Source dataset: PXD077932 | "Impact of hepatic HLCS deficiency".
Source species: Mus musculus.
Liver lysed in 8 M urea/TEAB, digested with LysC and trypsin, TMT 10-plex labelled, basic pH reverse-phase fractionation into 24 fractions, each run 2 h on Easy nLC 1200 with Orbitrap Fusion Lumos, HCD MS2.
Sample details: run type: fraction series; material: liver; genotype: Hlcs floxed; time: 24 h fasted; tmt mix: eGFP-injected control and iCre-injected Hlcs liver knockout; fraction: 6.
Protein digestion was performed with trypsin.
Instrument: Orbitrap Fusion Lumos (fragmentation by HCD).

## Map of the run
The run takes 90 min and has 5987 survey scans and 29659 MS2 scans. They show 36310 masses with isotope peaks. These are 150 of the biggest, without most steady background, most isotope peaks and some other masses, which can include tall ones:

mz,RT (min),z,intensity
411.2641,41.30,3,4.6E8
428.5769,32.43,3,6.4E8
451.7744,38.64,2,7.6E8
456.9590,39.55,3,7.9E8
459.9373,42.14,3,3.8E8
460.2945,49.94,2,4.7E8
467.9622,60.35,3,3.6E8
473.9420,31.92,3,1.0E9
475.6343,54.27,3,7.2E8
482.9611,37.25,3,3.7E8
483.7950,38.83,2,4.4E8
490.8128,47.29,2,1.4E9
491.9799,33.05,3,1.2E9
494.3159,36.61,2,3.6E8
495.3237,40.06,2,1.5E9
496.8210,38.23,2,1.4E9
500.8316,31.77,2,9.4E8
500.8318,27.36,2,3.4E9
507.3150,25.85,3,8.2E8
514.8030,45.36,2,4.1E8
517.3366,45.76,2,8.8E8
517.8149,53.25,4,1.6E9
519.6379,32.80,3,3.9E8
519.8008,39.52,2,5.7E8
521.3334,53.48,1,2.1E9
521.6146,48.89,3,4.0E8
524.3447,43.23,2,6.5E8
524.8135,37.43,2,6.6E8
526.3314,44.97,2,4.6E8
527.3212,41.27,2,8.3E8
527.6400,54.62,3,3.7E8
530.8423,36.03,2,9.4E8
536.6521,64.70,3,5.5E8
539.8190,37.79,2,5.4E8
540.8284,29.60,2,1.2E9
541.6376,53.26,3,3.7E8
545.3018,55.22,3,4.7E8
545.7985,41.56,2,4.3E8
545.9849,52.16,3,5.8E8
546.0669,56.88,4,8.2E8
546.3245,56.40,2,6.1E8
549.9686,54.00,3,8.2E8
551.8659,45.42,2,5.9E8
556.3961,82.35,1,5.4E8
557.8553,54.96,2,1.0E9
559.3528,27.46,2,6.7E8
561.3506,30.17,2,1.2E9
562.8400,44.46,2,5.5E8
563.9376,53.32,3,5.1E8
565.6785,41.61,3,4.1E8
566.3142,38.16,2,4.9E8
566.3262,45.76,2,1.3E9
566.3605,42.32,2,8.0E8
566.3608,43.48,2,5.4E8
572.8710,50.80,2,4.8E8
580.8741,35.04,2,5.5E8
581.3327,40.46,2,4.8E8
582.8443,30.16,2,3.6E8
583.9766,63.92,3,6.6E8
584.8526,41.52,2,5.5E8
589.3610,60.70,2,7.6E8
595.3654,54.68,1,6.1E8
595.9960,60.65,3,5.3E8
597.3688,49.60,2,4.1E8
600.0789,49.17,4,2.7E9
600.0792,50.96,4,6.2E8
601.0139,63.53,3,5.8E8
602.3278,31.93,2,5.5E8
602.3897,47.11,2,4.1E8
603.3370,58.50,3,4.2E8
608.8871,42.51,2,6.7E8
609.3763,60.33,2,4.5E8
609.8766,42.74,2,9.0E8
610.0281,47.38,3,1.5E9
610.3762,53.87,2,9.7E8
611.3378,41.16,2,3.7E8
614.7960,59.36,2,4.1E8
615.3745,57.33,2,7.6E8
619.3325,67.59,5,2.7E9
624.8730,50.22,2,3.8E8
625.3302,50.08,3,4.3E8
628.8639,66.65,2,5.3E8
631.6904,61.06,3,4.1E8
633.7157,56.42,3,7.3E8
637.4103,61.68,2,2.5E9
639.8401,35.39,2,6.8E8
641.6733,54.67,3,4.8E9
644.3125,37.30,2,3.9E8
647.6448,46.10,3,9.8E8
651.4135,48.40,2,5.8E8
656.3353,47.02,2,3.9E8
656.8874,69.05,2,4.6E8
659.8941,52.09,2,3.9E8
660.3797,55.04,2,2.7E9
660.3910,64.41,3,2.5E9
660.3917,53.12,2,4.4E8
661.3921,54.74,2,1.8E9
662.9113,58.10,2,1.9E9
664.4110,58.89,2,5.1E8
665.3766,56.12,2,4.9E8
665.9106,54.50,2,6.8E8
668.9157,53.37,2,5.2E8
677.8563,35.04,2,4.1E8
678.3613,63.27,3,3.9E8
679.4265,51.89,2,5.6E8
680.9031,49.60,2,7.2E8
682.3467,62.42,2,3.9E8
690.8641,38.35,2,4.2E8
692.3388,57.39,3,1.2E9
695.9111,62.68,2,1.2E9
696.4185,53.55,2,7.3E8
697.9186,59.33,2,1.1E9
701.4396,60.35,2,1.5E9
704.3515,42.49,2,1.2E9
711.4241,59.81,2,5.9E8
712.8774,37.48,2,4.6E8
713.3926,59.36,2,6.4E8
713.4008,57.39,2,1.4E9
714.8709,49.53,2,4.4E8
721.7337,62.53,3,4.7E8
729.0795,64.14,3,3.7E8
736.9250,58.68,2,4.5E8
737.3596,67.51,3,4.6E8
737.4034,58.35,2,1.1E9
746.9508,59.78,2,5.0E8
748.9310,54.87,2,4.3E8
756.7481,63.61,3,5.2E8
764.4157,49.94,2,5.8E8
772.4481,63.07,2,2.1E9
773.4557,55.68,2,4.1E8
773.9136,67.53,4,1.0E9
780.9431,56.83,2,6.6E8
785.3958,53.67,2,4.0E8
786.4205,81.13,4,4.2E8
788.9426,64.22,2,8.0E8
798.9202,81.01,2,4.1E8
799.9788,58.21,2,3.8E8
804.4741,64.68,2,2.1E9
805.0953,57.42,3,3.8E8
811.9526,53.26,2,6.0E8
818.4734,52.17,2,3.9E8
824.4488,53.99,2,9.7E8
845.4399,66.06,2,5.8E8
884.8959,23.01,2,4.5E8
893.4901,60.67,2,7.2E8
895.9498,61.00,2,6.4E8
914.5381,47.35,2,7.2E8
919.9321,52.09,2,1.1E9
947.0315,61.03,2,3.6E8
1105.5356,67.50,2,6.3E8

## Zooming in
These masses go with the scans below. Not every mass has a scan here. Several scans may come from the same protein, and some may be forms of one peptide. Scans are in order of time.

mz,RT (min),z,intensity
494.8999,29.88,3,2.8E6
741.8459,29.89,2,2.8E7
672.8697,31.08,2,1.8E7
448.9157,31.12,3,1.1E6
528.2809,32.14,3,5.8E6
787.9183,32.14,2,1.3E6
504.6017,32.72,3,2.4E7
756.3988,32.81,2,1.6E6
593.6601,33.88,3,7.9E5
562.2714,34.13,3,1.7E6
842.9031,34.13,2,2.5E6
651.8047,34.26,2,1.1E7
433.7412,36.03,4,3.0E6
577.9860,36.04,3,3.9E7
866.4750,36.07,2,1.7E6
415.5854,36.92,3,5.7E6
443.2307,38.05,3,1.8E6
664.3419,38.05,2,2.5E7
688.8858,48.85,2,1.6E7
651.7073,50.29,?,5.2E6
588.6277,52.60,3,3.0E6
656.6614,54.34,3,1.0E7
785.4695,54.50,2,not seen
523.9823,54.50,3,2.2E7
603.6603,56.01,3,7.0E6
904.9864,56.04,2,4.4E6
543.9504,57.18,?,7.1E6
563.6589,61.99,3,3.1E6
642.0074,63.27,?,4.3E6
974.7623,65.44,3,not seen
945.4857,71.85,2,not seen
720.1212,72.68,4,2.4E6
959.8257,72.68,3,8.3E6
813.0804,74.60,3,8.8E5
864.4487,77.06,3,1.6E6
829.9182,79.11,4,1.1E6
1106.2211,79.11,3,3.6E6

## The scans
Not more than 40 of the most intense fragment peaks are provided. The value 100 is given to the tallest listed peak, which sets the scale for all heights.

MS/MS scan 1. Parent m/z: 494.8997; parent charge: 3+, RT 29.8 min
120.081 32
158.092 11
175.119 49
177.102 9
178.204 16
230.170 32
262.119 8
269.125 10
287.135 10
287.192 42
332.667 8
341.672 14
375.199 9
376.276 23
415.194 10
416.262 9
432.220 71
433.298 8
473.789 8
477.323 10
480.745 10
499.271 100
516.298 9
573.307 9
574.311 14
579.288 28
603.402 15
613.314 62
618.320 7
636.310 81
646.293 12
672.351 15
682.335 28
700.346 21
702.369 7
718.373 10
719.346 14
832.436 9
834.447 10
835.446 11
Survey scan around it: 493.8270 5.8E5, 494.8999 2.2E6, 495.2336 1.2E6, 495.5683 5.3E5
Explained peaks:
m/z 175.119: y1
m/z 375.199: y3
m/z 432.220: y4
m/z 579.288: y5
m/z 636.310: y6
m/z 287.192: b1
m/z 499.271: b3
m/z 613.314: b4
m/z 700.346: b5
m/z 158.092: y1-NH3
m/z 287.135: y2-NH3
m/z 415.194: y4-NH3
m/z 719.346: y7-CH4SO
m/z 682.335: b5-H2O
m/z 672.351: a5
m/z 262.119: internal GFG
m/z 120.081: immonium F
m/z 230.170: tag ion
Plausible peptides:
#1 (tmt)-GPDNSM(ox)GFGAER (prob. 99%)
From: Cold shock domain-containing protein E1 (Csde1, Q91W50)

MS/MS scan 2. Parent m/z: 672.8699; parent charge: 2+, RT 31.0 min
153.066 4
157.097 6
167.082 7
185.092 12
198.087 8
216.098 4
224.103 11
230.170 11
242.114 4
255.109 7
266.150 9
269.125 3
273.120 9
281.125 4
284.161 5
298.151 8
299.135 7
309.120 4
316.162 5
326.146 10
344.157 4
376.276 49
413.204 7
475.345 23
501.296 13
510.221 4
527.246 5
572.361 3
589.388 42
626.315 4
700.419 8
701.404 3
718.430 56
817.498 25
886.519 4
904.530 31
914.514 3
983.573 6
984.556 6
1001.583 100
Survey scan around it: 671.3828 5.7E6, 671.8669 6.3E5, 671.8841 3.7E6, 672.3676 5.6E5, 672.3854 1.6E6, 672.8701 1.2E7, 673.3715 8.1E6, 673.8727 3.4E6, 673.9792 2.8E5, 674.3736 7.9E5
Explained peaks:
m/z 376.276: y1
m/z 475.345: y2
m/z 589.388: y3
m/z 718.430: y4
m/z 817.498: y5
m/z 904.530: y6
m/z 1001.583: y7
m/z 501.296: y7^2
m/z 216.098: b3
m/z 273.120: b4
m/z 344.157: b5
m/z 572.361: y3-NH3
m/z 700.419: y4-H2O
m/z 701.404: y4-NH3
m/z 886.519: y6-H2O
m/z 983.573: y7-H2O
m/z 984.556: y7-NH3
m/z 198.087: b3-H2O
m/z 255.109: b4-H2O
m/z 326.146: b5-H2O
m/z 316.162: a5
m/z 157.097: internal PS-CO
m/z 167.082: internal PS-H2O
m/z 185.092: internal PS
m/z 266.150: internal PSV-H2O
m/z 284.161: internal PSV
m/z 413.204: internal PSVE
m/z 527.246: internal PSVEN
m/z 626.315: internal PSVENV
m/z 230.170: tag ion
Plausible peptides:
#1 GSAGAPSVENVK(tmt) (prob. 99%)
From: Protein phosphatase 1A (Ppm1a, P49443)

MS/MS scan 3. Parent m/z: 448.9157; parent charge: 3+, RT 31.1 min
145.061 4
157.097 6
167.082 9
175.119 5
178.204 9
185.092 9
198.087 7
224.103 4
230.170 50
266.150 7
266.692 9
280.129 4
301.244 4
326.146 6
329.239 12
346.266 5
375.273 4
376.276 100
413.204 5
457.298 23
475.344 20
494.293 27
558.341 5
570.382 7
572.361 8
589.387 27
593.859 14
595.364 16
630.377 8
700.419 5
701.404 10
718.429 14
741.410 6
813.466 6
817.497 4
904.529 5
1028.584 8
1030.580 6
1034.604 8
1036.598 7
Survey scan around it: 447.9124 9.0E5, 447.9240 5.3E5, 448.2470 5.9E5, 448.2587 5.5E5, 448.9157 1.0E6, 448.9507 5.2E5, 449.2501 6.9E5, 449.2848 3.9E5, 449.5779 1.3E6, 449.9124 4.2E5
Same neutral mass as scan 2, at another charge and at about the same time. Shared peaks include scan 2's y1, y2, y3, y4, y5 and y6.
Explained peaks:
m/z 376.276: y1
m/z 475.344: y2
m/z 589.387: y3
m/z 718.429: y4
m/z 817.497: y5
m/z 904.529: y6
m/z 145.061: b2
m/z 572.361: y3-NH3
m/z 700.419: y4-H2O
m/z 701.404: y4-NH3
m/z 198.087: b3-H2O
m/z 326.146: b5-H2O
m/z 157.097: internal PS-CO
m/z 167.082: internal PS-H2O
m/z 185.092: internal PS
m/z 413.204: internal PSVE
m/z 230.170: tag ion
Plausible peptides:
#1 GSAGAPSVENVK(tmt) (prob. 99%)
From: Protein phosphatase 1A (Ppm1a, P49443)

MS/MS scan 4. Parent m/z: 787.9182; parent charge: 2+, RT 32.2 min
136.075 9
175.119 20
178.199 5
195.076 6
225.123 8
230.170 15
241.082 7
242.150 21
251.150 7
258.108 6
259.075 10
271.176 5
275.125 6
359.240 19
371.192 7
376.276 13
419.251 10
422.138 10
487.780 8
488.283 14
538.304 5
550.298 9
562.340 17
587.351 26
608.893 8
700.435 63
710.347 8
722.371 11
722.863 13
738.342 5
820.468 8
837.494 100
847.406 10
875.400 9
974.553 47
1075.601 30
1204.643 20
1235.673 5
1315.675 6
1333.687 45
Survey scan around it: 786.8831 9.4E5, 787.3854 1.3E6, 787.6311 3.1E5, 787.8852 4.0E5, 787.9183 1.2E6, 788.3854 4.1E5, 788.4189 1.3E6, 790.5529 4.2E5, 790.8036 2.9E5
Explained peaks:
m/z 175.119: y1
m/z 359.240: y3
m/z 488.283: y4
m/z 587.351: y5
m/z 700.435: y6
m/z 837.494: y7
m/z 419.251: y7^2
m/z 974.553: y8
m/z 487.780: y8^2
m/z 1075.601: y9
m/z 538.304: y9^2
m/z 1204.643: y10
m/z 1333.687: y11
m/z 242.150: b2
m/z 371.192: b3
m/z 738.342: b6
m/z 875.400: b7
m/z 271.176: y2-NH3
m/z 820.468: y7-NH3
m/z 1315.675: y11-H2O
m/z 722.371: y12-H2O^2
m/z 722.863: y12-NH3^2
m/z 225.123: b2-NH3
m/z 710.347: a6
m/z 847.406: a7
m/z 251.150: internal HL
m/z 258.108: internal QE
m/z 275.125: internal HH
Plausible peptides:
#1 IQEETHHLVEAIR (prob. 99%)
From: Cytochrome P450 2J5 (Cyp2j5, O54749)

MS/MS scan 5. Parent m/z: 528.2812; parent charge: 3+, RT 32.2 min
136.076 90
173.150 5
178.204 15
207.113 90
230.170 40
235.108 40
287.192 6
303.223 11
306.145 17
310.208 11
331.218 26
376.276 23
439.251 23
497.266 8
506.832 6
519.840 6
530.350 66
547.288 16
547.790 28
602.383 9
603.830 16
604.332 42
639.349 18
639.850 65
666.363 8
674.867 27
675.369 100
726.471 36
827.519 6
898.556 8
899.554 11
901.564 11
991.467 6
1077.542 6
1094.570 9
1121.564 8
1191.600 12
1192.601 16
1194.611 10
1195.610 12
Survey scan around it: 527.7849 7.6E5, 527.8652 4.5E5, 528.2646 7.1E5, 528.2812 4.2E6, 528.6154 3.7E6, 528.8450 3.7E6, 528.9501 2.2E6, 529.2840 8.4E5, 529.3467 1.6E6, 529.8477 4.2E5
Explained peaks:
m/z 376.276: y1
m/z 310.208: y3^2
m/z 439.251: y5^2
m/z 547.288: y7^2
m/z 603.830: y8^2
m/z 639.349: y9^2
m/z 674.867: y10^2
m/z 235.108: b2
m/z 306.145: b3
m/z 602.383: y3-NH3
m/z 207.113: a2
m/z 136.076: immonium Y
m/z 230.170: tag ion
Plausible peptides:
#1 AYAALTDEESRK(tmt) (prob. 99%)
From: Translocation protein SEC63 homolog (Sec63, Q8VHE0)

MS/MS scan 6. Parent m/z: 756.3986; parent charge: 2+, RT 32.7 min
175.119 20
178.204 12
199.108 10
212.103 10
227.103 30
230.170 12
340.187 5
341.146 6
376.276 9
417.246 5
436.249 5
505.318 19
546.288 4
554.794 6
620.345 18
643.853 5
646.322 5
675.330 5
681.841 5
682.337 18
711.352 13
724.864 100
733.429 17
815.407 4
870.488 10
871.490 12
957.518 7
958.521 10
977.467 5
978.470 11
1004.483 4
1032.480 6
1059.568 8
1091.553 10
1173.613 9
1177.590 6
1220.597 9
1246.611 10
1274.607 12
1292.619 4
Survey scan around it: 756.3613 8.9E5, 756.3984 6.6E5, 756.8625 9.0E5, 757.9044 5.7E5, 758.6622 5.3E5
Explained peaks:
m/z 376.276: y1
m/z 505.318: y2
m/z 620.345: y3
m/z 733.429: y4
m/z 870.488: y5
m/z 957.518: y6
m/z 227.103: b2
m/z 340.187: b3
m/z 199.108: a2
m/z 230.170: tag ion
Plausible peptides:
#1 PEINTSHLDEK(tmt) (prob. 99%)
From: Isopentenyl-diphosphate Delta-isomerase 1 (Idi1, P58044)

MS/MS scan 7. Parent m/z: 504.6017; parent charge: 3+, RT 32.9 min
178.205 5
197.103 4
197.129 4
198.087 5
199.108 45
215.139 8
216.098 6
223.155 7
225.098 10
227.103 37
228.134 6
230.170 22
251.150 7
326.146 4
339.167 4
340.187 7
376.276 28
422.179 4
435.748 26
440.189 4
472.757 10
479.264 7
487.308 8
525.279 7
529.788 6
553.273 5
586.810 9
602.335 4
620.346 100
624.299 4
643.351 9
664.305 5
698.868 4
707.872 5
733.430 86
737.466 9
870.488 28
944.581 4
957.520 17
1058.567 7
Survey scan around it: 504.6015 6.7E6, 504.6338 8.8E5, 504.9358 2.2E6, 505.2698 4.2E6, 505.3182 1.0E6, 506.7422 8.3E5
Same neutral mass as scan 6, in a different charge state and at about the same time. The peaks in common include that scan's b2, b3, y1, y3, y4, y5 and y6.
Explained peaks:
m/z 376.276: y1
m/z 620.346: y3
m/z 733.430: y4
m/z 870.488: y5
m/z 435.748: y5^2
m/z 957.520: y6
m/z 479.264: y6^2
m/z 1058.567: y7
m/z 529.788: y7^2
m/z 586.810: y8^2
m/z 643.351: y9^2
m/z 707.872: y10^2
m/z 227.103: b2
m/z 340.187: b3
m/z 487.308: y2-H2O
m/z 602.335: y3-H2O
m/z 698.868: y10-H2O^2
m/z 624.299: b6-H2O
m/z 199.108: a2
m/z 197.103: internal SH-CO
m/z 198.087: internal NT-H2O
m/z 216.098: internal NT
m/z 223.155: internal HL-CO
m/z 225.098: internal SH
m/z 228.134: internal IN
m/z 251.150: internal HL
m/z 326.146: internal TSH
m/z 440.189: internal NTSH
m/z 230.170: tag ion
Plausible peptides:
#1 PEINTSHLDEK(tmt) (prob. 99%)
From: Isopentenyl-diphosphate Delta-isomerase 1 (Idi1, P58044)

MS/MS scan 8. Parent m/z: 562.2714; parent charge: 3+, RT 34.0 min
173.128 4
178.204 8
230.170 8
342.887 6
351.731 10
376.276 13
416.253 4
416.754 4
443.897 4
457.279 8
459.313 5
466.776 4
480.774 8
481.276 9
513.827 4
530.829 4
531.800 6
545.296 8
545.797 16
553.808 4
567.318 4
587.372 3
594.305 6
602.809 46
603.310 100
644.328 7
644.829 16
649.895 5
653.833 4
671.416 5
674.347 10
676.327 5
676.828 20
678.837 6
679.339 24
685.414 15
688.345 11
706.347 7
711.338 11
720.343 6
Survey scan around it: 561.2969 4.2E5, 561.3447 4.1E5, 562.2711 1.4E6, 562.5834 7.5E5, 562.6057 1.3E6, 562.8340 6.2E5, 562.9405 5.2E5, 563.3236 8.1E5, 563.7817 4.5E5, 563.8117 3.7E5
Explained peaks:
m/z 351.731: b2^2
m/z 416.253: b3^2
m/z 480.774: b4^2
m/z 545.296: b5^2
m/z 602.809: b6^2
m/z 676.327: b7^2
m/z 230.170: tag ion
m/z 481.276: b4^2 M+1
Plausible peptides:
#1 (tmt)-K(tmt)DEEEDM(ox)SLD (prob. 99%)
From: Proteasomal ubiquitin receptor ADRM1 (Adrm1, Q9JKV1)

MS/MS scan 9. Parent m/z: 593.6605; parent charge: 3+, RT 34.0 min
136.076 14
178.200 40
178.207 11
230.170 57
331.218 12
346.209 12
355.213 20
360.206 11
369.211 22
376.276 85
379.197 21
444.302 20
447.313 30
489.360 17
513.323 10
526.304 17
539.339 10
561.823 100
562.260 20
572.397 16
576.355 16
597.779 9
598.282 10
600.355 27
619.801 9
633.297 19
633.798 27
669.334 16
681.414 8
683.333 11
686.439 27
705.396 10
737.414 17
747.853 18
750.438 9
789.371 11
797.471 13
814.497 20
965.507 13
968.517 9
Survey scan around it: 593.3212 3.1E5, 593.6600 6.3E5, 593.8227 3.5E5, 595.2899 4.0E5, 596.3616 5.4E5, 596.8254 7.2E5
Explained peaks: none
Plausible peptides: unidentified

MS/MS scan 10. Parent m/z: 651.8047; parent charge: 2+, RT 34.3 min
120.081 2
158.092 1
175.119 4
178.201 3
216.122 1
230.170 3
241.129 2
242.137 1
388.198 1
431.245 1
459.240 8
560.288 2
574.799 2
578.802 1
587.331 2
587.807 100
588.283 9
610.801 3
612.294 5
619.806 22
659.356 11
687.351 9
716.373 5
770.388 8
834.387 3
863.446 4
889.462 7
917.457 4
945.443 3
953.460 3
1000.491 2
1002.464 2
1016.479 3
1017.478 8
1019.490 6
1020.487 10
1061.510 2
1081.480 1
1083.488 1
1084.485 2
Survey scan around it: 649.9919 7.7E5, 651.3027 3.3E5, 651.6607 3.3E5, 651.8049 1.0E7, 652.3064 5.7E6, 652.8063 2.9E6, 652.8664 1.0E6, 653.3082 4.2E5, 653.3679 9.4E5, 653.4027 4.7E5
Explained peaks:
m/z 175.119: y1
m/z 459.240: b3
m/z 588.283: b4
m/z 687.351: b5
m/z 834.387: b6
m/z 158.092: y1-NH3
m/z 770.388: b6-CH4SO
m/z 917.457: b7-CH4SO
m/z 431.245: a3
m/z 560.288: a4
m/z 659.356: a5
m/z 619.806: prec-CH4SO^2
m/z 120.081: immonium F
m/z 230.170: tag ion
Plausible peptides:
#1 (tmt)-GGDEVM(ox)FM(ox)R (prob. 90%)
From: Translocation protein SEC63 homolog (Sec63, Q8VHE0)

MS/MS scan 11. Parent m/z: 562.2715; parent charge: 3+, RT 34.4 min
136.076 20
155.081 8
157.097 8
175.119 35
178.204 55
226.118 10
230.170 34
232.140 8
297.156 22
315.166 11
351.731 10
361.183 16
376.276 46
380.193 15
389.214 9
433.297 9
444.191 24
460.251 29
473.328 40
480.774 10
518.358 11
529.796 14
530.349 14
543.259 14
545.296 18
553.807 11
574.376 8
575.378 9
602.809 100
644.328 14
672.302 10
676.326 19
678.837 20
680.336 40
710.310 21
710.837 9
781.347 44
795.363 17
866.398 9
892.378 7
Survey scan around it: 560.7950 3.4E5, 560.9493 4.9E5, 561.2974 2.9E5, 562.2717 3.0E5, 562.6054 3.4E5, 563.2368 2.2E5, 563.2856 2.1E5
The same precursor as scan 8 and at about the same time. The peaks in common include that scan's b2^2, b4^2, b5^2, b6^2 and b7^2.
Explained peaks:
m/z 351.731: b2^2
m/z 480.774: b4^2
m/z 545.296: b5^2
m/z 602.809: b6^2
m/z 676.326: b7^2
m/z 710.837: b8-H2O^2
m/z 230.170: tag ion
Plausible peptides:
#1 (tmt)-K(tmt)DEEEDM(ox)SLD (prob. 95%)
From: Proteasomal ubiquitin receptor ADRM1 (Adrm1, Q9JKV1)

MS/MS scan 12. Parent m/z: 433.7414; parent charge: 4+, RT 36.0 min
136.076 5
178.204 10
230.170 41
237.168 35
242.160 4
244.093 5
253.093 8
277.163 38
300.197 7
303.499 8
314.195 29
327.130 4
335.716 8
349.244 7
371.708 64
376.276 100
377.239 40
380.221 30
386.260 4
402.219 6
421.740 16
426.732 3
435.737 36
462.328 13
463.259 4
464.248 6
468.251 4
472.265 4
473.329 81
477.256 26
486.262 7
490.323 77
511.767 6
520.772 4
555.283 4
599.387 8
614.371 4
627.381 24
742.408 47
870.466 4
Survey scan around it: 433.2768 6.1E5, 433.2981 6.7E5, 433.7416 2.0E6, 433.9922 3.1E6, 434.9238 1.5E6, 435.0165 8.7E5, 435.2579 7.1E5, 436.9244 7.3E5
Explained peaks:
m/z 376.276: y1
m/z 473.329: y2
m/z 237.168: y2^2
m/z 377.239: b1
m/z 490.323: b2
m/z 627.381: b3
m/z 314.195: b3^2
m/z 742.408: b4
m/z 371.708: b4^2
m/z 870.466: b5
m/z 435.737: b5^2
m/z 486.262: b6^2
m/z 426.732: b5-H2O^2
m/z 477.256: b6-H2O^2
m/z 520.772: b7-H2O^2
m/z 349.244: a1
m/z 462.328: a2
m/z 599.387: a3
m/z 244.093: internal DQ
m/z 253.093: internal HD
m/z 230.170: tag ion
Plausible peptides:
#1 (tmt)-FIHDQTSSNPK(tmt) (prob. 99%)
From: Tricarboxylate transport protein, mitochondrial (Slc25a1, Q8JZU2)

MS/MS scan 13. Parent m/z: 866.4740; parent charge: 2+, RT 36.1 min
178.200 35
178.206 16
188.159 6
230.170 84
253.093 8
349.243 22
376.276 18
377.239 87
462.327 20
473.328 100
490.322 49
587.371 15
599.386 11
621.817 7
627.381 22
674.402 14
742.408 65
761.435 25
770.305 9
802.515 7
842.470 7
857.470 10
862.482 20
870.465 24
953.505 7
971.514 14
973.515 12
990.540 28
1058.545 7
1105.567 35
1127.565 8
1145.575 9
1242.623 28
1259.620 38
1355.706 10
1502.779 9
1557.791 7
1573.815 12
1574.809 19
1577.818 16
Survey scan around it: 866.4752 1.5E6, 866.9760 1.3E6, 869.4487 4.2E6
The same neutral mass as scan 12, in a different charge state and at about the same time. Recurring here: that scan's b1, b2, b3, b4, b5, y1 and y2.
Explained peaks:
m/z 376.276: y1
m/z 473.328: y2
m/z 587.371: y3
m/z 674.402: y4
m/z 761.435: y5
m/z 862.482: y6
m/z 990.540: y7
m/z 1105.567: y8
m/z 1242.623: y9
m/z 621.817: y9^2
m/z 1355.706: y10
m/z 377.239: b1
m/z 490.322: b2
m/z 627.381: b3
m/z 742.408: b4
m/z 870.465: b5
m/z 971.514: b6
m/z 1058.545: b7
m/z 1145.575: b8
m/z 1259.620: b9
m/z 973.515: y7-NH3
m/z 953.505: b6-H2O
m/z 1127.565: b8-H2O
m/z 349.243: a1
m/z 462.327: a2
m/z 599.386: a3
m/z 842.470: a5
m/z 857.470: prec-H2O^2
m/z 253.093: internal HD
m/z 230.170: tag ion
Plausible peptides:
#1 (tmt)-FIHDQTSSNPK(tmt) (prob. 99%)
From: Tricarboxylate transport protein, mitochondrial (Slc25a1, Q8JZU2)

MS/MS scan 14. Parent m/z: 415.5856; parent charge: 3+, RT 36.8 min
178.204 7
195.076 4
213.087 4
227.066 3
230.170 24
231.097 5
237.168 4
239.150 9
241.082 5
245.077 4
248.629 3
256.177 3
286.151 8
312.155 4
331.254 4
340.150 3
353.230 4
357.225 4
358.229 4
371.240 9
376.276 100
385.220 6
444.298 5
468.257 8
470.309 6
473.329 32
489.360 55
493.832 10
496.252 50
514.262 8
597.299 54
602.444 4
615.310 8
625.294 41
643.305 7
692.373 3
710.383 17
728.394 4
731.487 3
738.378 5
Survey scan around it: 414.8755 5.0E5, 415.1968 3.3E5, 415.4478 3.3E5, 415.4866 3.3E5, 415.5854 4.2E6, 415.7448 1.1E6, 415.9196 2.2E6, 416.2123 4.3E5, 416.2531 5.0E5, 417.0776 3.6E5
Explained peaks:
m/z 376.276: y1
m/z 489.360: y2
m/z 602.444: y3
m/z 731.487: y4
m/z 444.298: y5^2
m/z 493.832: y6^2
m/z 514.262: b4
m/z 643.305: b5
m/z 241.082: b2-H2O
m/z 340.150: b3-H2O
m/z 496.252: b4-H2O
m/z 248.629: b4-H2O^2
m/z 625.294: b5-H2O
m/z 738.378: b6-H2O
m/z 231.097: a2
m/z 615.310: a5
m/z 256.177: internal VR
m/z 286.151: internal RE
m/z 385.220: internal EVR
m/z 230.170: tag ion
Plausible peptides:
#1 EEVREILK(tmt) (prob. 99%)
From: Isopentenyl-diphosphate Delta-isomerase 1 (Idi1, P58044)

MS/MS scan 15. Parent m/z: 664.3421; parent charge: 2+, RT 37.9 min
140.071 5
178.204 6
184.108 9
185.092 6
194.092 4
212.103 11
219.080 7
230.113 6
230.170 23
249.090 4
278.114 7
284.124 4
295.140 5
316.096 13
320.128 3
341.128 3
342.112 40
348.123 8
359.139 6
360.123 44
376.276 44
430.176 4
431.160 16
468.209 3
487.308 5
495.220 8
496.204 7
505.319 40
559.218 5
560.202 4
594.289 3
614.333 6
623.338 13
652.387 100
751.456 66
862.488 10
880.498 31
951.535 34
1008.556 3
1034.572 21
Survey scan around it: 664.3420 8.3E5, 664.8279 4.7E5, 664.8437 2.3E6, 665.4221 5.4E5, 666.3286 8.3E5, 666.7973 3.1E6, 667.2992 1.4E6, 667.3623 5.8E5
Explained peaks:
m/z 376.276: y1
m/z 505.319: y2
m/z 652.387: y3
m/z 751.456: y4
m/z 880.498: y5
m/z 951.535: y6
m/z 230.113: b2
m/z 487.308: y2-H2O
m/z 862.488: y5-H2O
m/z 1034.572: y7-CH4SO
m/z 212.103: b2-H2O
m/z 359.139: b3-H2O
m/z 360.123: b3-NH3
m/z 430.176: b4-H2O
m/z 431.160: b4-NH3
m/z 559.218: b5-H2O
m/z 560.202: b5-NH3
m/z 219.080: internal M(ox)A
m/z 249.090: internal TM(ox)
m/z 320.128: internal TM(ox)A
m/z 348.123: internal M(ox)AE
m/z 230.170: tag ion
Plausible peptides:
#1 QTM(ox)AEVFEK(tmt) (prob. 99%)
From: Translocation protein SEC63 homolog (Sec63, Q8VHE0)

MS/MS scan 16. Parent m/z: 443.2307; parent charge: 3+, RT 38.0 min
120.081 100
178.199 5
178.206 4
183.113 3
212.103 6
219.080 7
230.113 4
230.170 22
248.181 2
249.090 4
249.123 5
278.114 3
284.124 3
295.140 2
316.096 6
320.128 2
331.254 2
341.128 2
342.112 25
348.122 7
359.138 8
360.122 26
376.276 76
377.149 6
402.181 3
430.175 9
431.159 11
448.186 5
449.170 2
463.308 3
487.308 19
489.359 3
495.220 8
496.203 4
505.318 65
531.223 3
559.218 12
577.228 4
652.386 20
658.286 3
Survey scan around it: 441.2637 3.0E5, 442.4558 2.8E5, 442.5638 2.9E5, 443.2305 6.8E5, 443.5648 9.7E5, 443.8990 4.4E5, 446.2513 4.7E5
The same neutral mass as scan 15, at another charge and at about the same time. Recurring here: that scan's b2, y1, y2 and y3.
Explained peaks:
m/z 376.276: y1
m/z 505.318: y2
m/z 652.386: y3
m/z 230.113: b2
m/z 377.149: b3
m/z 448.186: b4
m/z 577.228: b5
m/z 487.308: y2-H2O
m/z 212.103: b2-H2O
m/z 359.138: b3-H2O
m/z 360.122: b3-NH3
m/z 430.175: b4-H2O
m/z 431.159: b4-NH3
m/z 559.218: b5-H2O
m/z 658.286: b6-H2O
m/z 219.080: internal M(ox)A
m/z 249.090: internal TM(ox)
m/z 320.128: internal TM(ox)A
m/z 348.122: internal M(ox)AE
m/z 449.170: internal TM(ox)AE
m/z 120.081: immonium F
m/z 230.170: tag ion
Plausible peptides:
#1 QTM(ox)AEVFEK(tmt) (prob. 99%)
From: Translocation protein SEC63 homolog (Sec63, Q8VHE0)

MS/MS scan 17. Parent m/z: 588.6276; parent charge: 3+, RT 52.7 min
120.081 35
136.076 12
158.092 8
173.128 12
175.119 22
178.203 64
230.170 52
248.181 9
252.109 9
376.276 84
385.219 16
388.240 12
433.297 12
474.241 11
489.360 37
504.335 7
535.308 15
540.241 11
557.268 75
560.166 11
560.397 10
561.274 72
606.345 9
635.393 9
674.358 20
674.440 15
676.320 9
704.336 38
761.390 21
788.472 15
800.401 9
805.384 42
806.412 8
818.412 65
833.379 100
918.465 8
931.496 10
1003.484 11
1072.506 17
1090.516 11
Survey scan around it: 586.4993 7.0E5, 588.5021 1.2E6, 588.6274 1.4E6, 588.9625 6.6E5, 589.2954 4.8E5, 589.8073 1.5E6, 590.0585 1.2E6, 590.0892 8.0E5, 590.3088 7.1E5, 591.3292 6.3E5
Explained peaks:
m/z 175.119: y1
m/z 474.241: y4
m/z 561.274: y5
m/z 674.358: y6
m/z 761.390: y7
m/z 818.412: y8
m/z 931.496: y9
m/z 385.219: b3
m/z 557.268: b5
m/z 704.336: b6
m/z 833.379: b7
m/z 1003.484: b9
m/z 1090.516: b10
m/z 158.092: y1-NH3
m/z 800.401: y8-H2O
m/z 540.241: b5-NH3
m/z 1072.506: b10-H2O
m/z 805.384: a7
m/z 120.081: immonium F
Plausible peptides:
#1 RLDGDFELGSISNQGR (prob. 99%)
From: Phosphatidylcholine translocator ABCB4 (Abcb4, P21440)

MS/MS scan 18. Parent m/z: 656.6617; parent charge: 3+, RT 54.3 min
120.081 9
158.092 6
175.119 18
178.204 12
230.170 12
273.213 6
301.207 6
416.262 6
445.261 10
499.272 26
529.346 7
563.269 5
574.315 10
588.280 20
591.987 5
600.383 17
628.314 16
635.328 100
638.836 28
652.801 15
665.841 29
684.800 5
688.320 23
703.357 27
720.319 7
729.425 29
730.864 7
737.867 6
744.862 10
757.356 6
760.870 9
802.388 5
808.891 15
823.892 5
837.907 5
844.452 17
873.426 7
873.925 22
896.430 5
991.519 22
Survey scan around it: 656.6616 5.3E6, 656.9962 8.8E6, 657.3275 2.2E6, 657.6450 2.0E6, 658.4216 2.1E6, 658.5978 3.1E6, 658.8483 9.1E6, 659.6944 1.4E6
Explained peaks:
m/z 175.119: y1
m/z 416.262: y3
m/z 529.346: y4
m/z 600.383: y5
m/z 729.425: y6
m/z 844.452: y7
m/z 991.519: y8
m/z 574.315: y9^2
m/z 638.836: y10^2
m/z 703.357: y11^2
m/z 760.870: y12^2
m/z 301.207: b1
m/z 563.269: b3
m/z 684.800: b9^2
m/z 720.319: b10^2
m/z 158.092: y1-NH3
m/z 499.272: b3-CH4SO
m/z 628.314: b4-CH4SO
m/z 757.356: b5-CH4SO
m/z 273.213: a1
m/z 635.328: prec-CH4SO^3
m/z 120.081: immonium F
m/z 230.170: tag ion
Plausible peptides:
#1 (tmt)-AM(ox)DEERFDEAIQLR (prob. 99%)
From: ATP-dependent 6-phosphofructokinase, liver type (Pfkl, P12382)

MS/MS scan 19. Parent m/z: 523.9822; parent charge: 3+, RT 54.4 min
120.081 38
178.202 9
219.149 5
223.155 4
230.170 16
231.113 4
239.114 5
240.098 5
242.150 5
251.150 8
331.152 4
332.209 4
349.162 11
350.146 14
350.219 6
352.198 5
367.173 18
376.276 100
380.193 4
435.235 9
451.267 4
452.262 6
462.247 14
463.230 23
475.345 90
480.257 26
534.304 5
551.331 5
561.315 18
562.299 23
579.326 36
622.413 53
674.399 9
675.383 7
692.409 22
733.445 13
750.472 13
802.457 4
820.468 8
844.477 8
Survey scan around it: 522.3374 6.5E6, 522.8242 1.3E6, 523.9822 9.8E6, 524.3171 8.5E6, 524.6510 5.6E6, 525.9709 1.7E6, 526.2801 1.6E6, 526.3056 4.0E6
Explained peaks:
m/z 376.276: y1
m/z 475.345: y2
m/z 622.413: y3
m/z 750.472: y4
m/z 367.173: b3
m/z 480.257: b4
m/z 579.326: b5
m/z 692.409: b6
m/z 820.468: b7
m/z 733.445: y4-NH3
m/z 349.162: b3-H2O
m/z 350.146: b3-NH3
m/z 462.247: b4-H2O
m/z 463.230: b4-NH3
m/z 561.315: b5-H2O
m/z 562.299: b5-NH3
m/z 674.399: b6-H2O
m/z 675.383: b6-NH3
m/z 802.457: b7-H2O
m/z 452.262: a4
m/z 551.331: a5
m/z 223.155: internal HL-CO
m/z 239.114: internal TH
m/z 242.150: internal LQ
m/z 251.150: internal HL
m/z 350.219: internal HLV
m/z 352.198: internal THL
m/z 451.267: internal THLV
m/z 120.081: immonium F
m/z 230.170: tag ion
Plausible peptides:
#1 QTHLVLQQFVK(tmt) (prob. 99%)
From: Cytochrome P450 2J5 (Cyp2j5, O54749)

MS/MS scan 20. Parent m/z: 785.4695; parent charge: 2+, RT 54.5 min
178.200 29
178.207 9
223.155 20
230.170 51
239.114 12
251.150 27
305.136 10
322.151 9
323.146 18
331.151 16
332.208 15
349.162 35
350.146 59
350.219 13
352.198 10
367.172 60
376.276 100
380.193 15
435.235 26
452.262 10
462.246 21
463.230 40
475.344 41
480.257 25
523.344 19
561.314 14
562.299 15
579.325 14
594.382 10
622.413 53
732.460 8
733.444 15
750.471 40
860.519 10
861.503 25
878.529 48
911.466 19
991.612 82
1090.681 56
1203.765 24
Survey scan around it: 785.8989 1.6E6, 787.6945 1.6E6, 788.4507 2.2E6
The same neutral mass as scan 19, in a different charge state and at about the same time. Shared peaks include scan 19's b3, b4, b5, y1, y2, y3 and y4.
Explained peaks:
m/z 376.276: y1
m/z 475.344: y2
m/z 622.413: y3
m/z 750.471: y4
m/z 878.529: y5
m/z 991.612: y6
m/z 1090.681: y7
m/z 1203.765: y8
m/z 367.172: b3
m/z 480.257: b4
m/z 579.325: b5
m/z 732.460: y4-H2O
m/z 733.444: y4-NH3
m/z 861.503: y5-NH3
m/z 349.162: b3-H2O
m/z 350.146: b3-NH3
m/z 462.246: b4-H2O
m/z 463.230: b4-NH3
m/z 561.314: b5-H2O
m/z 562.299: b5-NH3
m/z 452.262: a4
m/z 223.155: internal HL-CO
m/z 239.114: internal TH
m/z 251.150: internal HL
m/z 350.219: internal HLV
m/z 352.198: internal THL
m/z 230.170: tag ion
Plausible peptides:
#1 QTHLVLQQFVK(tmt) (prob. 99%)
From: Cytochrome P450 2J5 (Cyp2j5, O54749)

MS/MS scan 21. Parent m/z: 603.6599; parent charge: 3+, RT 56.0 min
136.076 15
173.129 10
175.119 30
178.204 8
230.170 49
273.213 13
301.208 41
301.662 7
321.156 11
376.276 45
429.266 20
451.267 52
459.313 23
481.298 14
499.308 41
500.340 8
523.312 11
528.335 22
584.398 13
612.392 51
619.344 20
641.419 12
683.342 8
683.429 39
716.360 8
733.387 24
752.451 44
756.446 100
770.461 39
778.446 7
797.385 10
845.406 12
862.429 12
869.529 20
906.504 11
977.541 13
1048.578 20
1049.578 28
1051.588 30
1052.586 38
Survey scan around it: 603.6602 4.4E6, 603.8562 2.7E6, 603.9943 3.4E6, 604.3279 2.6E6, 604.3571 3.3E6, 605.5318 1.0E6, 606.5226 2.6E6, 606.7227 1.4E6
Explained peaks:
m/z 376.276: y1
m/z 523.312: y2
m/z 683.342: y3
m/z 797.385: y4
m/z 301.208: b1
m/z 499.308: b3
m/z 612.392: b4
m/z 683.429: b5
m/z 770.461: b6
m/z 459.313: y2-CH4SO
m/z 619.344: y3-CH4SO
m/z 733.387: y4-CH4SO
m/z 862.429: y5-CH4SO
m/z 481.298: b3-H2O
m/z 752.451: b6-H2O
m/z 273.213: a1
m/z 584.398: a4
m/z 230.170: tag ion
Plausible peptides:
#1 (tmt)-APTLASLENC(cam)M(ox)K(tmt) (prob. 99%)
From: Translocation protein SEC63 homolog (Sec63, Q8VHE0)
Further peaks fit a co-eluting peptide: (tmt)-AQVLDLYR (2+, m/z 603.86): y1 175.119, b2 429.266, y3 451.267, b3 528.335, b4 641.419, b5 756.446, y6 778.446, b6 869.529, y7 906.504

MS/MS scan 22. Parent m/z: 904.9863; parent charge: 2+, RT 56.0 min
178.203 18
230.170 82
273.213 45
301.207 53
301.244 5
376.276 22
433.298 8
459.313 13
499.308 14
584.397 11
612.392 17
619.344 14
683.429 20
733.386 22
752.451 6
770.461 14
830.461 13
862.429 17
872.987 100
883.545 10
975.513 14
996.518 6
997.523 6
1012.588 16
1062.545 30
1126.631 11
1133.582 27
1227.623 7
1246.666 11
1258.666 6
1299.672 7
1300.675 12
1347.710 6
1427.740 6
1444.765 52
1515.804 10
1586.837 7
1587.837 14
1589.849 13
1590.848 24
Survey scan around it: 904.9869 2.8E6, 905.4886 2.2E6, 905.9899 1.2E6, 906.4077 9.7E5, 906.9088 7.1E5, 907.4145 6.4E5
The same neutral mass as scan 21, in a different charge state and at about the same time. The peaks in common include scan 21's b1, b3, b4, b5, b6 and y1.
Explained peaks:
m/z 376.276: y1
m/z 301.207: b1
m/z 499.308: b3
m/z 612.392: b4
m/z 683.429: b5
m/z 770.461: b6
m/z 883.545: b7
m/z 1012.588: b8
m/z 1126.631: b9
m/z 459.313: y2-CH4SO
m/z 619.344: y3-CH4SO
m/z 733.386: y4-CH4SO
m/z 862.429: y5-CH4SO
m/z 975.513: y6-CH4SO
m/z 1062.545: y7-CH4SO
m/z 1133.582: y8-CH4SO
m/z 1246.666: y9-CH4SO
m/z 1347.710: y10-CH4SO
m/z 1444.765: y11-CH4SO
m/z 752.451: b6-H2O
m/z 273.213: a1
m/z 584.397: a4
m/z 872.987: prec-CH4SO^2
m/z 230.170: tag ion
Plausible peptides:
#1 (tmt)-APTLASLENC(cam)M(ox)K(tmt) (prob. 99%)
From: Translocation protein SEC63 homolog (Sec63, Q8VHE0)

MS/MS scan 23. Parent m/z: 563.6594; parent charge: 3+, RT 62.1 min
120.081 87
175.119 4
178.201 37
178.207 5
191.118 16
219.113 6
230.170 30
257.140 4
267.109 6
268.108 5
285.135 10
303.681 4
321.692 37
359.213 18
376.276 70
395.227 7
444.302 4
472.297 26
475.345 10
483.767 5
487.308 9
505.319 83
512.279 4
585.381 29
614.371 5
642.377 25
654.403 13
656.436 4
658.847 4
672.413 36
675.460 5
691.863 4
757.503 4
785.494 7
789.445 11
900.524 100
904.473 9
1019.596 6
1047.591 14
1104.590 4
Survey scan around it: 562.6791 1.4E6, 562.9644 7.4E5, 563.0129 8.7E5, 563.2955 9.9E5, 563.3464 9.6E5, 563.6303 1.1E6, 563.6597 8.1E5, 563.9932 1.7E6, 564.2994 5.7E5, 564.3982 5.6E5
Explained peaks:
m/z 376.276: y1
m/z 505.319: y2
m/z 642.377: y3
m/z 321.692: y3^2
m/z 789.445: y4
m/z 395.227: y4^2
m/z 904.473: y5
m/z 1104.590: y7
m/z 359.213: b1
m/z 472.297: b2
m/z 585.381: b3
m/z 672.413: b4
m/z 785.494: b5
m/z 900.524: b6
m/z 1047.591: b7
m/z 487.308: y2-H2O
m/z 654.403: b4-H2O
m/z 444.302: a2
m/z 757.503: a5
m/z 1019.596: a7
m/z 257.140: internal FH-CO
m/z 267.109: internal HE
m/z 285.135: internal FH
m/z 120.081: immonium F
m/z 230.170: tag ion
Plausible peptides:
#1 (tmt)-ELLSLDFHEK(tmt) (prob. 99%)
From: Prolyl 3-hydroxylase OGFOD1 (Ogfod1, Q3U0K8)

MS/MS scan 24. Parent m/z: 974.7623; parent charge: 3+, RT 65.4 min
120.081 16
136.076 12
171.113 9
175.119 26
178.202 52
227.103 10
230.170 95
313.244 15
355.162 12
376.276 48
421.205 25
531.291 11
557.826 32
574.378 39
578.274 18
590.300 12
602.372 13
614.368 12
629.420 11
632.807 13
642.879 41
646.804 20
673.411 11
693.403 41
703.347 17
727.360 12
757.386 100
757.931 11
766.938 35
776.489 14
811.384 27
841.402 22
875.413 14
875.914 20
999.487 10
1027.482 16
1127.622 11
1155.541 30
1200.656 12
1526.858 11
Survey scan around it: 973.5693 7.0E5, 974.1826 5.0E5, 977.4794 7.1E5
Explained peaks: none
Plausible peptides: unidentified

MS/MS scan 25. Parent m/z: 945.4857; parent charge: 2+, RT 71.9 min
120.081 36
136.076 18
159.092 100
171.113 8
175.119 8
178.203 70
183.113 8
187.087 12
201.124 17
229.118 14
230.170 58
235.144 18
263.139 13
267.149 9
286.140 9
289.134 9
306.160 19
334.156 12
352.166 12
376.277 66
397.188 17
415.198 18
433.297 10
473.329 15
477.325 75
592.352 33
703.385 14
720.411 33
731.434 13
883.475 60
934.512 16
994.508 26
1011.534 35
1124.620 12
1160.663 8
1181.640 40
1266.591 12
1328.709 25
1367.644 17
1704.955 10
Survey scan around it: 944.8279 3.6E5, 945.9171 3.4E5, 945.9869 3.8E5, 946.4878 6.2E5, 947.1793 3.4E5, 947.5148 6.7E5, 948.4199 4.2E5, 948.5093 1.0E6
Explained peaks:
m/z 376.277: y1
m/z 477.325: y2
m/z 592.352: y3
m/z 720.411: y4
m/z 883.475: y5
m/z 1011.534: y6
m/z 1124.620: y7
m/z 1181.640: y8
m/z 1328.709: y9
m/z 229.118: b2
m/z 415.198: b3
m/z 703.385: y4-NH3
m/z 994.508: y6-NH3
m/z 397.188: b3-H2O
m/z 201.124: a2
m/z 171.113: internal GL
m/z 306.160: internal WF-CO
m/z 334.156: internal WF
m/z 352.166: internal FFG
m/z 120.081: immonium F
m/z 136.076: immonium Y
m/z 159.092: immonium W
m/z 230.170: tag ion
Plausible peptides:
#1 EVWFFGLQYQDTK(tmt) (prob. 99%)
From: Moesin (Msn, P26041)

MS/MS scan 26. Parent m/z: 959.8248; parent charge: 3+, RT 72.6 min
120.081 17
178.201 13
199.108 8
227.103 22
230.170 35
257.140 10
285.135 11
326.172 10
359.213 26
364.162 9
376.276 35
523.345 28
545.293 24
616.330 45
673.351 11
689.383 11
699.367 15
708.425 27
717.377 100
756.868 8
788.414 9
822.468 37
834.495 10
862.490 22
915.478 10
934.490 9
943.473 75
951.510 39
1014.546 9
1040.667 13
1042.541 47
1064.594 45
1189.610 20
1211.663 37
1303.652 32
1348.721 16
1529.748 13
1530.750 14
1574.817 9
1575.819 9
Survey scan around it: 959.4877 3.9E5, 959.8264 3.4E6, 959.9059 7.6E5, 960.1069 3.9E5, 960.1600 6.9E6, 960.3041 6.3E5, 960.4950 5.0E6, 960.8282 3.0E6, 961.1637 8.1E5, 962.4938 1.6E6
Explained peaks:
m/z 376.276: y1
m/z 523.345: y2
m/z 708.425: y4
m/z 822.468: y5
m/z 951.510: y6
m/z 1064.594: y7
m/z 1211.663: y8
m/z 1348.721: y9
m/z 1574.817: y11
m/z 359.213: b1
m/z 545.293: b2
m/z 616.330: b3
m/z 717.377: b4
m/z 943.473: b6
m/z 1042.541: b7
m/z 1189.610: b8
m/z 1303.652: b9
m/z 1529.748: b11
m/z 934.490: y6-NH3
m/z 699.367: b4-H2O
m/z 689.383: a4
m/z 915.478: a6
m/z 1014.546: a7
m/z 199.108: internal TP
m/z 227.103: internal PE
m/z 257.140: internal HF-CO
m/z 285.135: internal HF
m/z 326.172: internal PEV
m/z 364.162: internal PEH
m/z 120.081: immonium F
m/z 230.170: tag ion
m/z 1530.750: b11 M+1
m/z 1575.819: y11 M+1
Plausible peptides:
#1 (tmt)-EWATPEVFNPEHFLENGQFK(tmt) (prob. 99%)
From: Cytochrome P450 2J5 (Cyp2j5, O54749)

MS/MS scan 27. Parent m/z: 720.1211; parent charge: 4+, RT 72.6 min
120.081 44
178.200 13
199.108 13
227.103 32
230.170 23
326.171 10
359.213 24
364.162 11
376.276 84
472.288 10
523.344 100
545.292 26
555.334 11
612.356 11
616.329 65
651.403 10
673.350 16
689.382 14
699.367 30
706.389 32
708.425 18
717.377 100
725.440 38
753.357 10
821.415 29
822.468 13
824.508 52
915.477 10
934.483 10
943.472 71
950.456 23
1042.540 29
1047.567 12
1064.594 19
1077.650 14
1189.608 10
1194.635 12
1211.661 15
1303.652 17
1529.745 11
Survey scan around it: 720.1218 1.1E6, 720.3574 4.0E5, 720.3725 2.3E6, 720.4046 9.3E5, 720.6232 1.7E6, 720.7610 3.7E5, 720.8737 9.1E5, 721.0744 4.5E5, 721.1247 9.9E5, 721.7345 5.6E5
Same neutral mass as scan 26, at another charge and at about the same time. The peaks in common include that scan's b9, b11, y1, y2, y4, y5, y7 and y8.
Explained peaks:
m/z 376.276: y1
m/z 523.344: y2
m/z 651.403: y3
m/z 708.425: y4
m/z 822.468: y5
m/z 1064.594: y7
m/z 1211.661: y8
m/z 359.213: b1
m/z 545.292: b2
m/z 616.329: b3
m/z 717.377: b4
m/z 943.472: b6
m/z 1042.540: b7
m/z 1189.608: b8
m/z 1303.652: b9
m/z 1529.745: b11
m/z 934.483: y6-NH3
m/z 1047.567: y7-NH3
m/z 1194.635: y8-NH3
m/z 699.367: b4-H2O
m/z 689.382: a4
m/z 915.477: a6
m/z 199.108: internal TP
m/z 227.103: internal PE
m/z 326.171: internal PEV
m/z 364.162: internal PEH
m/z 753.357: internal PEHFLE
m/z 120.081: immonium F
m/z 230.170: tag ion
Plausible peptides:
#1 (tmt)-EWATPEVFNPEHFLENGQFK(tmt) (prob. 98%)
From: Cytochrome P450 2J5 (Cyp2j5, O54749)

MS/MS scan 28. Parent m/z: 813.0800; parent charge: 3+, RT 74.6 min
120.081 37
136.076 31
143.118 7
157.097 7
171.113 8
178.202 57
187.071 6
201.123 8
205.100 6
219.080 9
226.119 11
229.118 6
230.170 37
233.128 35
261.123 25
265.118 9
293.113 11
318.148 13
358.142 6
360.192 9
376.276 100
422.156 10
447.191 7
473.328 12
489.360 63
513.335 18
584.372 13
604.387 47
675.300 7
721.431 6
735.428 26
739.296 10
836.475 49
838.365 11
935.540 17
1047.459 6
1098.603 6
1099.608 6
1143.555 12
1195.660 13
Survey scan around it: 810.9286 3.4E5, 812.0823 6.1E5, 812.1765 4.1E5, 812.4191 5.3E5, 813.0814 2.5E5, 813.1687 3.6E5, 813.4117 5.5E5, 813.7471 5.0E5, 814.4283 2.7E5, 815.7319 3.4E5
Explained peaks:
m/z 376.276: y1
m/z 489.360: y2
m/z 604.387: y3
m/z 735.428: y4
m/z 836.475: y5
m/z 935.540: y6
m/z 1098.603: y7
m/z 1195.660: y8
m/z 293.113: b2
m/z 422.156: b3
m/z 739.296: b6
m/z 838.365: b7
m/z 675.300: b6-CH4SO
m/z 265.118: a2
m/z 143.118: internal AV-CO
m/z 171.113: internal AV
m/z 201.123: internal VT
m/z 219.080: internal M(ox)A
m/z 229.118: internal EV
m/z 233.128: internal PY-CO
m/z 261.123: internal PY
m/z 318.148: internal VM(ox)A
m/z 360.192: internal PYV
m/z 447.191: internal EVM(ox)A
m/z 120.081: immonium F
m/z 136.076: immonium Y
m/z 230.170: tag ion
m/z 1099.608: y7 M+1
Plausible peptides:
#1 YEEVM(ox)AVLGSFPYVTMDIK(tmt) (prob. 99%)
From: Translocation protein SEC63 homolog (Sec63, Q8VHE0)

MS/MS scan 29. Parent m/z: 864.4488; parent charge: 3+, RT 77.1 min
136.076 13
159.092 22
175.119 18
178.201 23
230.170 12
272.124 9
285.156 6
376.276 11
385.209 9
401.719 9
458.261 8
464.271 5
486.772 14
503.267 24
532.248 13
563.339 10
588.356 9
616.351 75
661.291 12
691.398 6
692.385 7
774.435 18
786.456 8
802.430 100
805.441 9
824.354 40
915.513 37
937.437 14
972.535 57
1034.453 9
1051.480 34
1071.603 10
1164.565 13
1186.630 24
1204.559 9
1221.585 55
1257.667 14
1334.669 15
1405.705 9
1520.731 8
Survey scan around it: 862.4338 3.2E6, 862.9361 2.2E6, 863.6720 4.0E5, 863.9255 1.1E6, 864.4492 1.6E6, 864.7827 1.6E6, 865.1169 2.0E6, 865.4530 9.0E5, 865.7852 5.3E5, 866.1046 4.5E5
Explained peaks:
m/z 175.119: y1
m/z 532.248: y4
m/z 661.291: y5
m/z 824.354: y6
m/z 937.437: y7
m/z 1051.480: y8
m/z 1164.565: y9
m/z 1221.585: y10
m/z 1334.669: y11
m/z 1405.705: y12
m/z 1520.731: y13
m/z 503.267: b3
m/z 616.351: b4
m/z 802.430: b5
m/z 915.513: b6
m/z 972.535: b7
m/z 1071.603: b8
m/z 1186.630: b9
m/z 1257.667: b10
m/z 1034.453: y8-NH3
m/z 1204.559: y10-NH3
m/z 588.356: a4
m/z 774.435: a5
m/z 272.124: internal GVD
m/z 285.156: internal GLN
m/z 385.209: internal LGVD
m/z 136.076: immonium Y
m/z 159.092: immonium W
m/z 230.170: tag ion
Plausible peptides:
#1 (tmt)-GSELWLGVDALGLNIYEQNDR (prob. 99%)
From: Moesin (Msn, P26041)

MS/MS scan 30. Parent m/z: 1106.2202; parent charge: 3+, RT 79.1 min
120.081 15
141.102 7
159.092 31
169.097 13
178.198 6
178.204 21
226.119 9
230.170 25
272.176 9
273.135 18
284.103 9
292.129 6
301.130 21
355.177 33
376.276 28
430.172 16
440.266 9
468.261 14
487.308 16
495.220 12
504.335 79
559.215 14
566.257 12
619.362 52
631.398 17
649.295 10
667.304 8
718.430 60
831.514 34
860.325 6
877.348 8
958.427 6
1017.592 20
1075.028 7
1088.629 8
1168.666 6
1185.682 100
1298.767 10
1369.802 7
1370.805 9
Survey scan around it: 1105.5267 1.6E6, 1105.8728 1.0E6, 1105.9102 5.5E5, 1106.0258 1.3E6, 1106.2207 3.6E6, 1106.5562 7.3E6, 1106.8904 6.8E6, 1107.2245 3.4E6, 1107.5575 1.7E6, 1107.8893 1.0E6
Explained peaks:
m/z 376.276: y1
m/z 504.335: y2
m/z 619.362: y3
m/z 718.430: y4
m/z 831.514: y5
m/z 1017.592: y6
m/z 1088.629: y7
m/z 1185.682: y8
m/z 1298.767: y9
m/z 1369.802: y10
m/z 301.130: b2
m/z 430.172: b3
m/z 559.215: b4
m/z 877.348: b7
m/z 487.308: y2-NH3
m/z 1168.666: y8-NH3
m/z 284.103: b2-NH3
m/z 860.325: b7-NH3
m/z 273.135: a2
m/z 141.102: internal PA-CO
m/z 169.097: internal PA
m/z 226.119: internal PQ
m/z 292.129: internal SFG
m/z 355.177: internal PAW
m/z 468.261: internal LPAW
m/z 495.220: internal PDGPQ
m/z 566.257: internal PDGPQA
m/z 120.081: immonium F
m/z 159.092: immonium W
m/z 230.170: tag ion
m/z 1370.805: y10 M+1
Plausible peptides:
#1 NWEEFGNPDGPQATSFGIALPAWIVDQK(tmt) (prob. 99%)
From: Translocation protein SEC63 homolog (Sec63, Q8VHE0)

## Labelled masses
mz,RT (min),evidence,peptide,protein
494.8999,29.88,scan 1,(tmt)-GPDNSM(ox)GFGAER,Csde1
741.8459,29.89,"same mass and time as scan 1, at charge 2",(tmt)-GPDNSM(ox)GFGAER,Csde1
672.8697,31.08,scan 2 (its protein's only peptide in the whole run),GSAGAPSVENVK(tmt),Ppm1a (rests on one peptide)
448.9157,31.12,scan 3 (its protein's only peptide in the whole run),GSAGAPSVENVK(tmt),Ppm1a (rests on one peptide)
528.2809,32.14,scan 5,AYAALTDEESRK(tmt),Sec63
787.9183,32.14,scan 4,IQEETHHLVEAIR,Cyp2j5
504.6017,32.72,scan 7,PEINTSHLDEK(tmt),Idi1
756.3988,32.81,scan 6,PEINTSHLDEK(tmt),Idi1
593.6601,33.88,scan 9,no label,-
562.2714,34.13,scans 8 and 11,(tmt)-K(tmt)DEEEDM(ox)SLD,Adrm1
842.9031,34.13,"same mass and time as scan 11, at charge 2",(tmt)-K(tmt)DEEEDM(ox)SLD,Adrm1
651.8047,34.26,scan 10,(tmt)-GGDEVM(ox)FM(ox)R,Sec63
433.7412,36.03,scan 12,(tmt)-FIHDQTSSNPK(tmt),Slc25a1
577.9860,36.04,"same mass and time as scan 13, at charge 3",(tmt)-FIHDQTSSNPK(tmt),Slc25a1
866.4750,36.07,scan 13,(tmt)-FIHDQTSSNPK(tmt),Slc25a1
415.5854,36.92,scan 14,EEVREILK(tmt),Idi1
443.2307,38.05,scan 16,QTM(ox)AEVFEK(tmt),Sec63
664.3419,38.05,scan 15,QTM(ox)AEVFEK(tmt),Sec63
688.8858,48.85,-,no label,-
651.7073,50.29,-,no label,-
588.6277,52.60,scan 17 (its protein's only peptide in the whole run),RLDGDFELGSISNQGR,Abcb4 (rests on one peptide)
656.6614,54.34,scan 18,(tmt)-AM(ox)DEERFDEAIQLR,Pfkl
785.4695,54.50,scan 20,QTHLVLQQFVK(tmt),Cyp2j5
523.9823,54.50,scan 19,QTHLVLQQFVK(tmt),Cyp2j5
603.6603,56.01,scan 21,(tmt)-APTLASLENC(cam)M(ox)K(tmt),Sec63
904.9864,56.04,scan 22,(tmt)-APTLASLENC(cam)M(ox)K(tmt),Sec63
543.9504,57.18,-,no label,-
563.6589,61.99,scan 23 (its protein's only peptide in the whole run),(tmt)-ELLSLDFHEK(tmt),Ogfod1 (rests on one peptide)
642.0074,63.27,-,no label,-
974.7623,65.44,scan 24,no label,-
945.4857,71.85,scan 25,EVWFFGLQYQDTK(tmt),Msn
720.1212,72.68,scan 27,(tmt)-EWATPEVFNPEHFLENGQFK(tmt),Cyp2j5
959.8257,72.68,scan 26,(tmt)-EWATPEVFNPEHFLENGQFK(tmt),Cyp2j5
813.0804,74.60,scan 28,YEEVM(ox)AVLGSFPYVTMDIK(tmt),Sec63
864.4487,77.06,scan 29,(tmt)-GSELWLGVDALGLNIYEQNDR,Msn
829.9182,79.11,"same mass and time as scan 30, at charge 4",NWEEFGNPDGPQATSFGIALPAWIVDQK(tmt),Sec63
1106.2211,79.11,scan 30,NWEEFGNPDGPQATSFGIALPAWIVDQK(tmt),Sec63

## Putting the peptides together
- Scans 4, 19, 20, 26 and 27: 3 peptides of Cytochrome P450 2J5 (Cyp2j5, O54749). These scans cover residues 63-73, 159-171 and 413-432 of its 501 residues.
- Scans 5, 10, 15, 16, 21, 22, 28 and 30: 6 peptides of Translocation protein SEC63 homolog (Sec63, Q8VHE0). These scans cover residues 136-144, 148-187, 357-368, 432-450 and 477-485 of its 760 residues.
- Scans 6, 7 and 14: 2 peptides of Isopentenyl-diphosphate Delta-isomerase 1 (Idi1, P58044). These scans cover residues 2-12 and 177-184 of its 227 residues.
- Scans 25 and 29: 2 peptides of Moesin (Msn, P26041). These scans cover residues 41-53 and 213-233 of its 577 residues.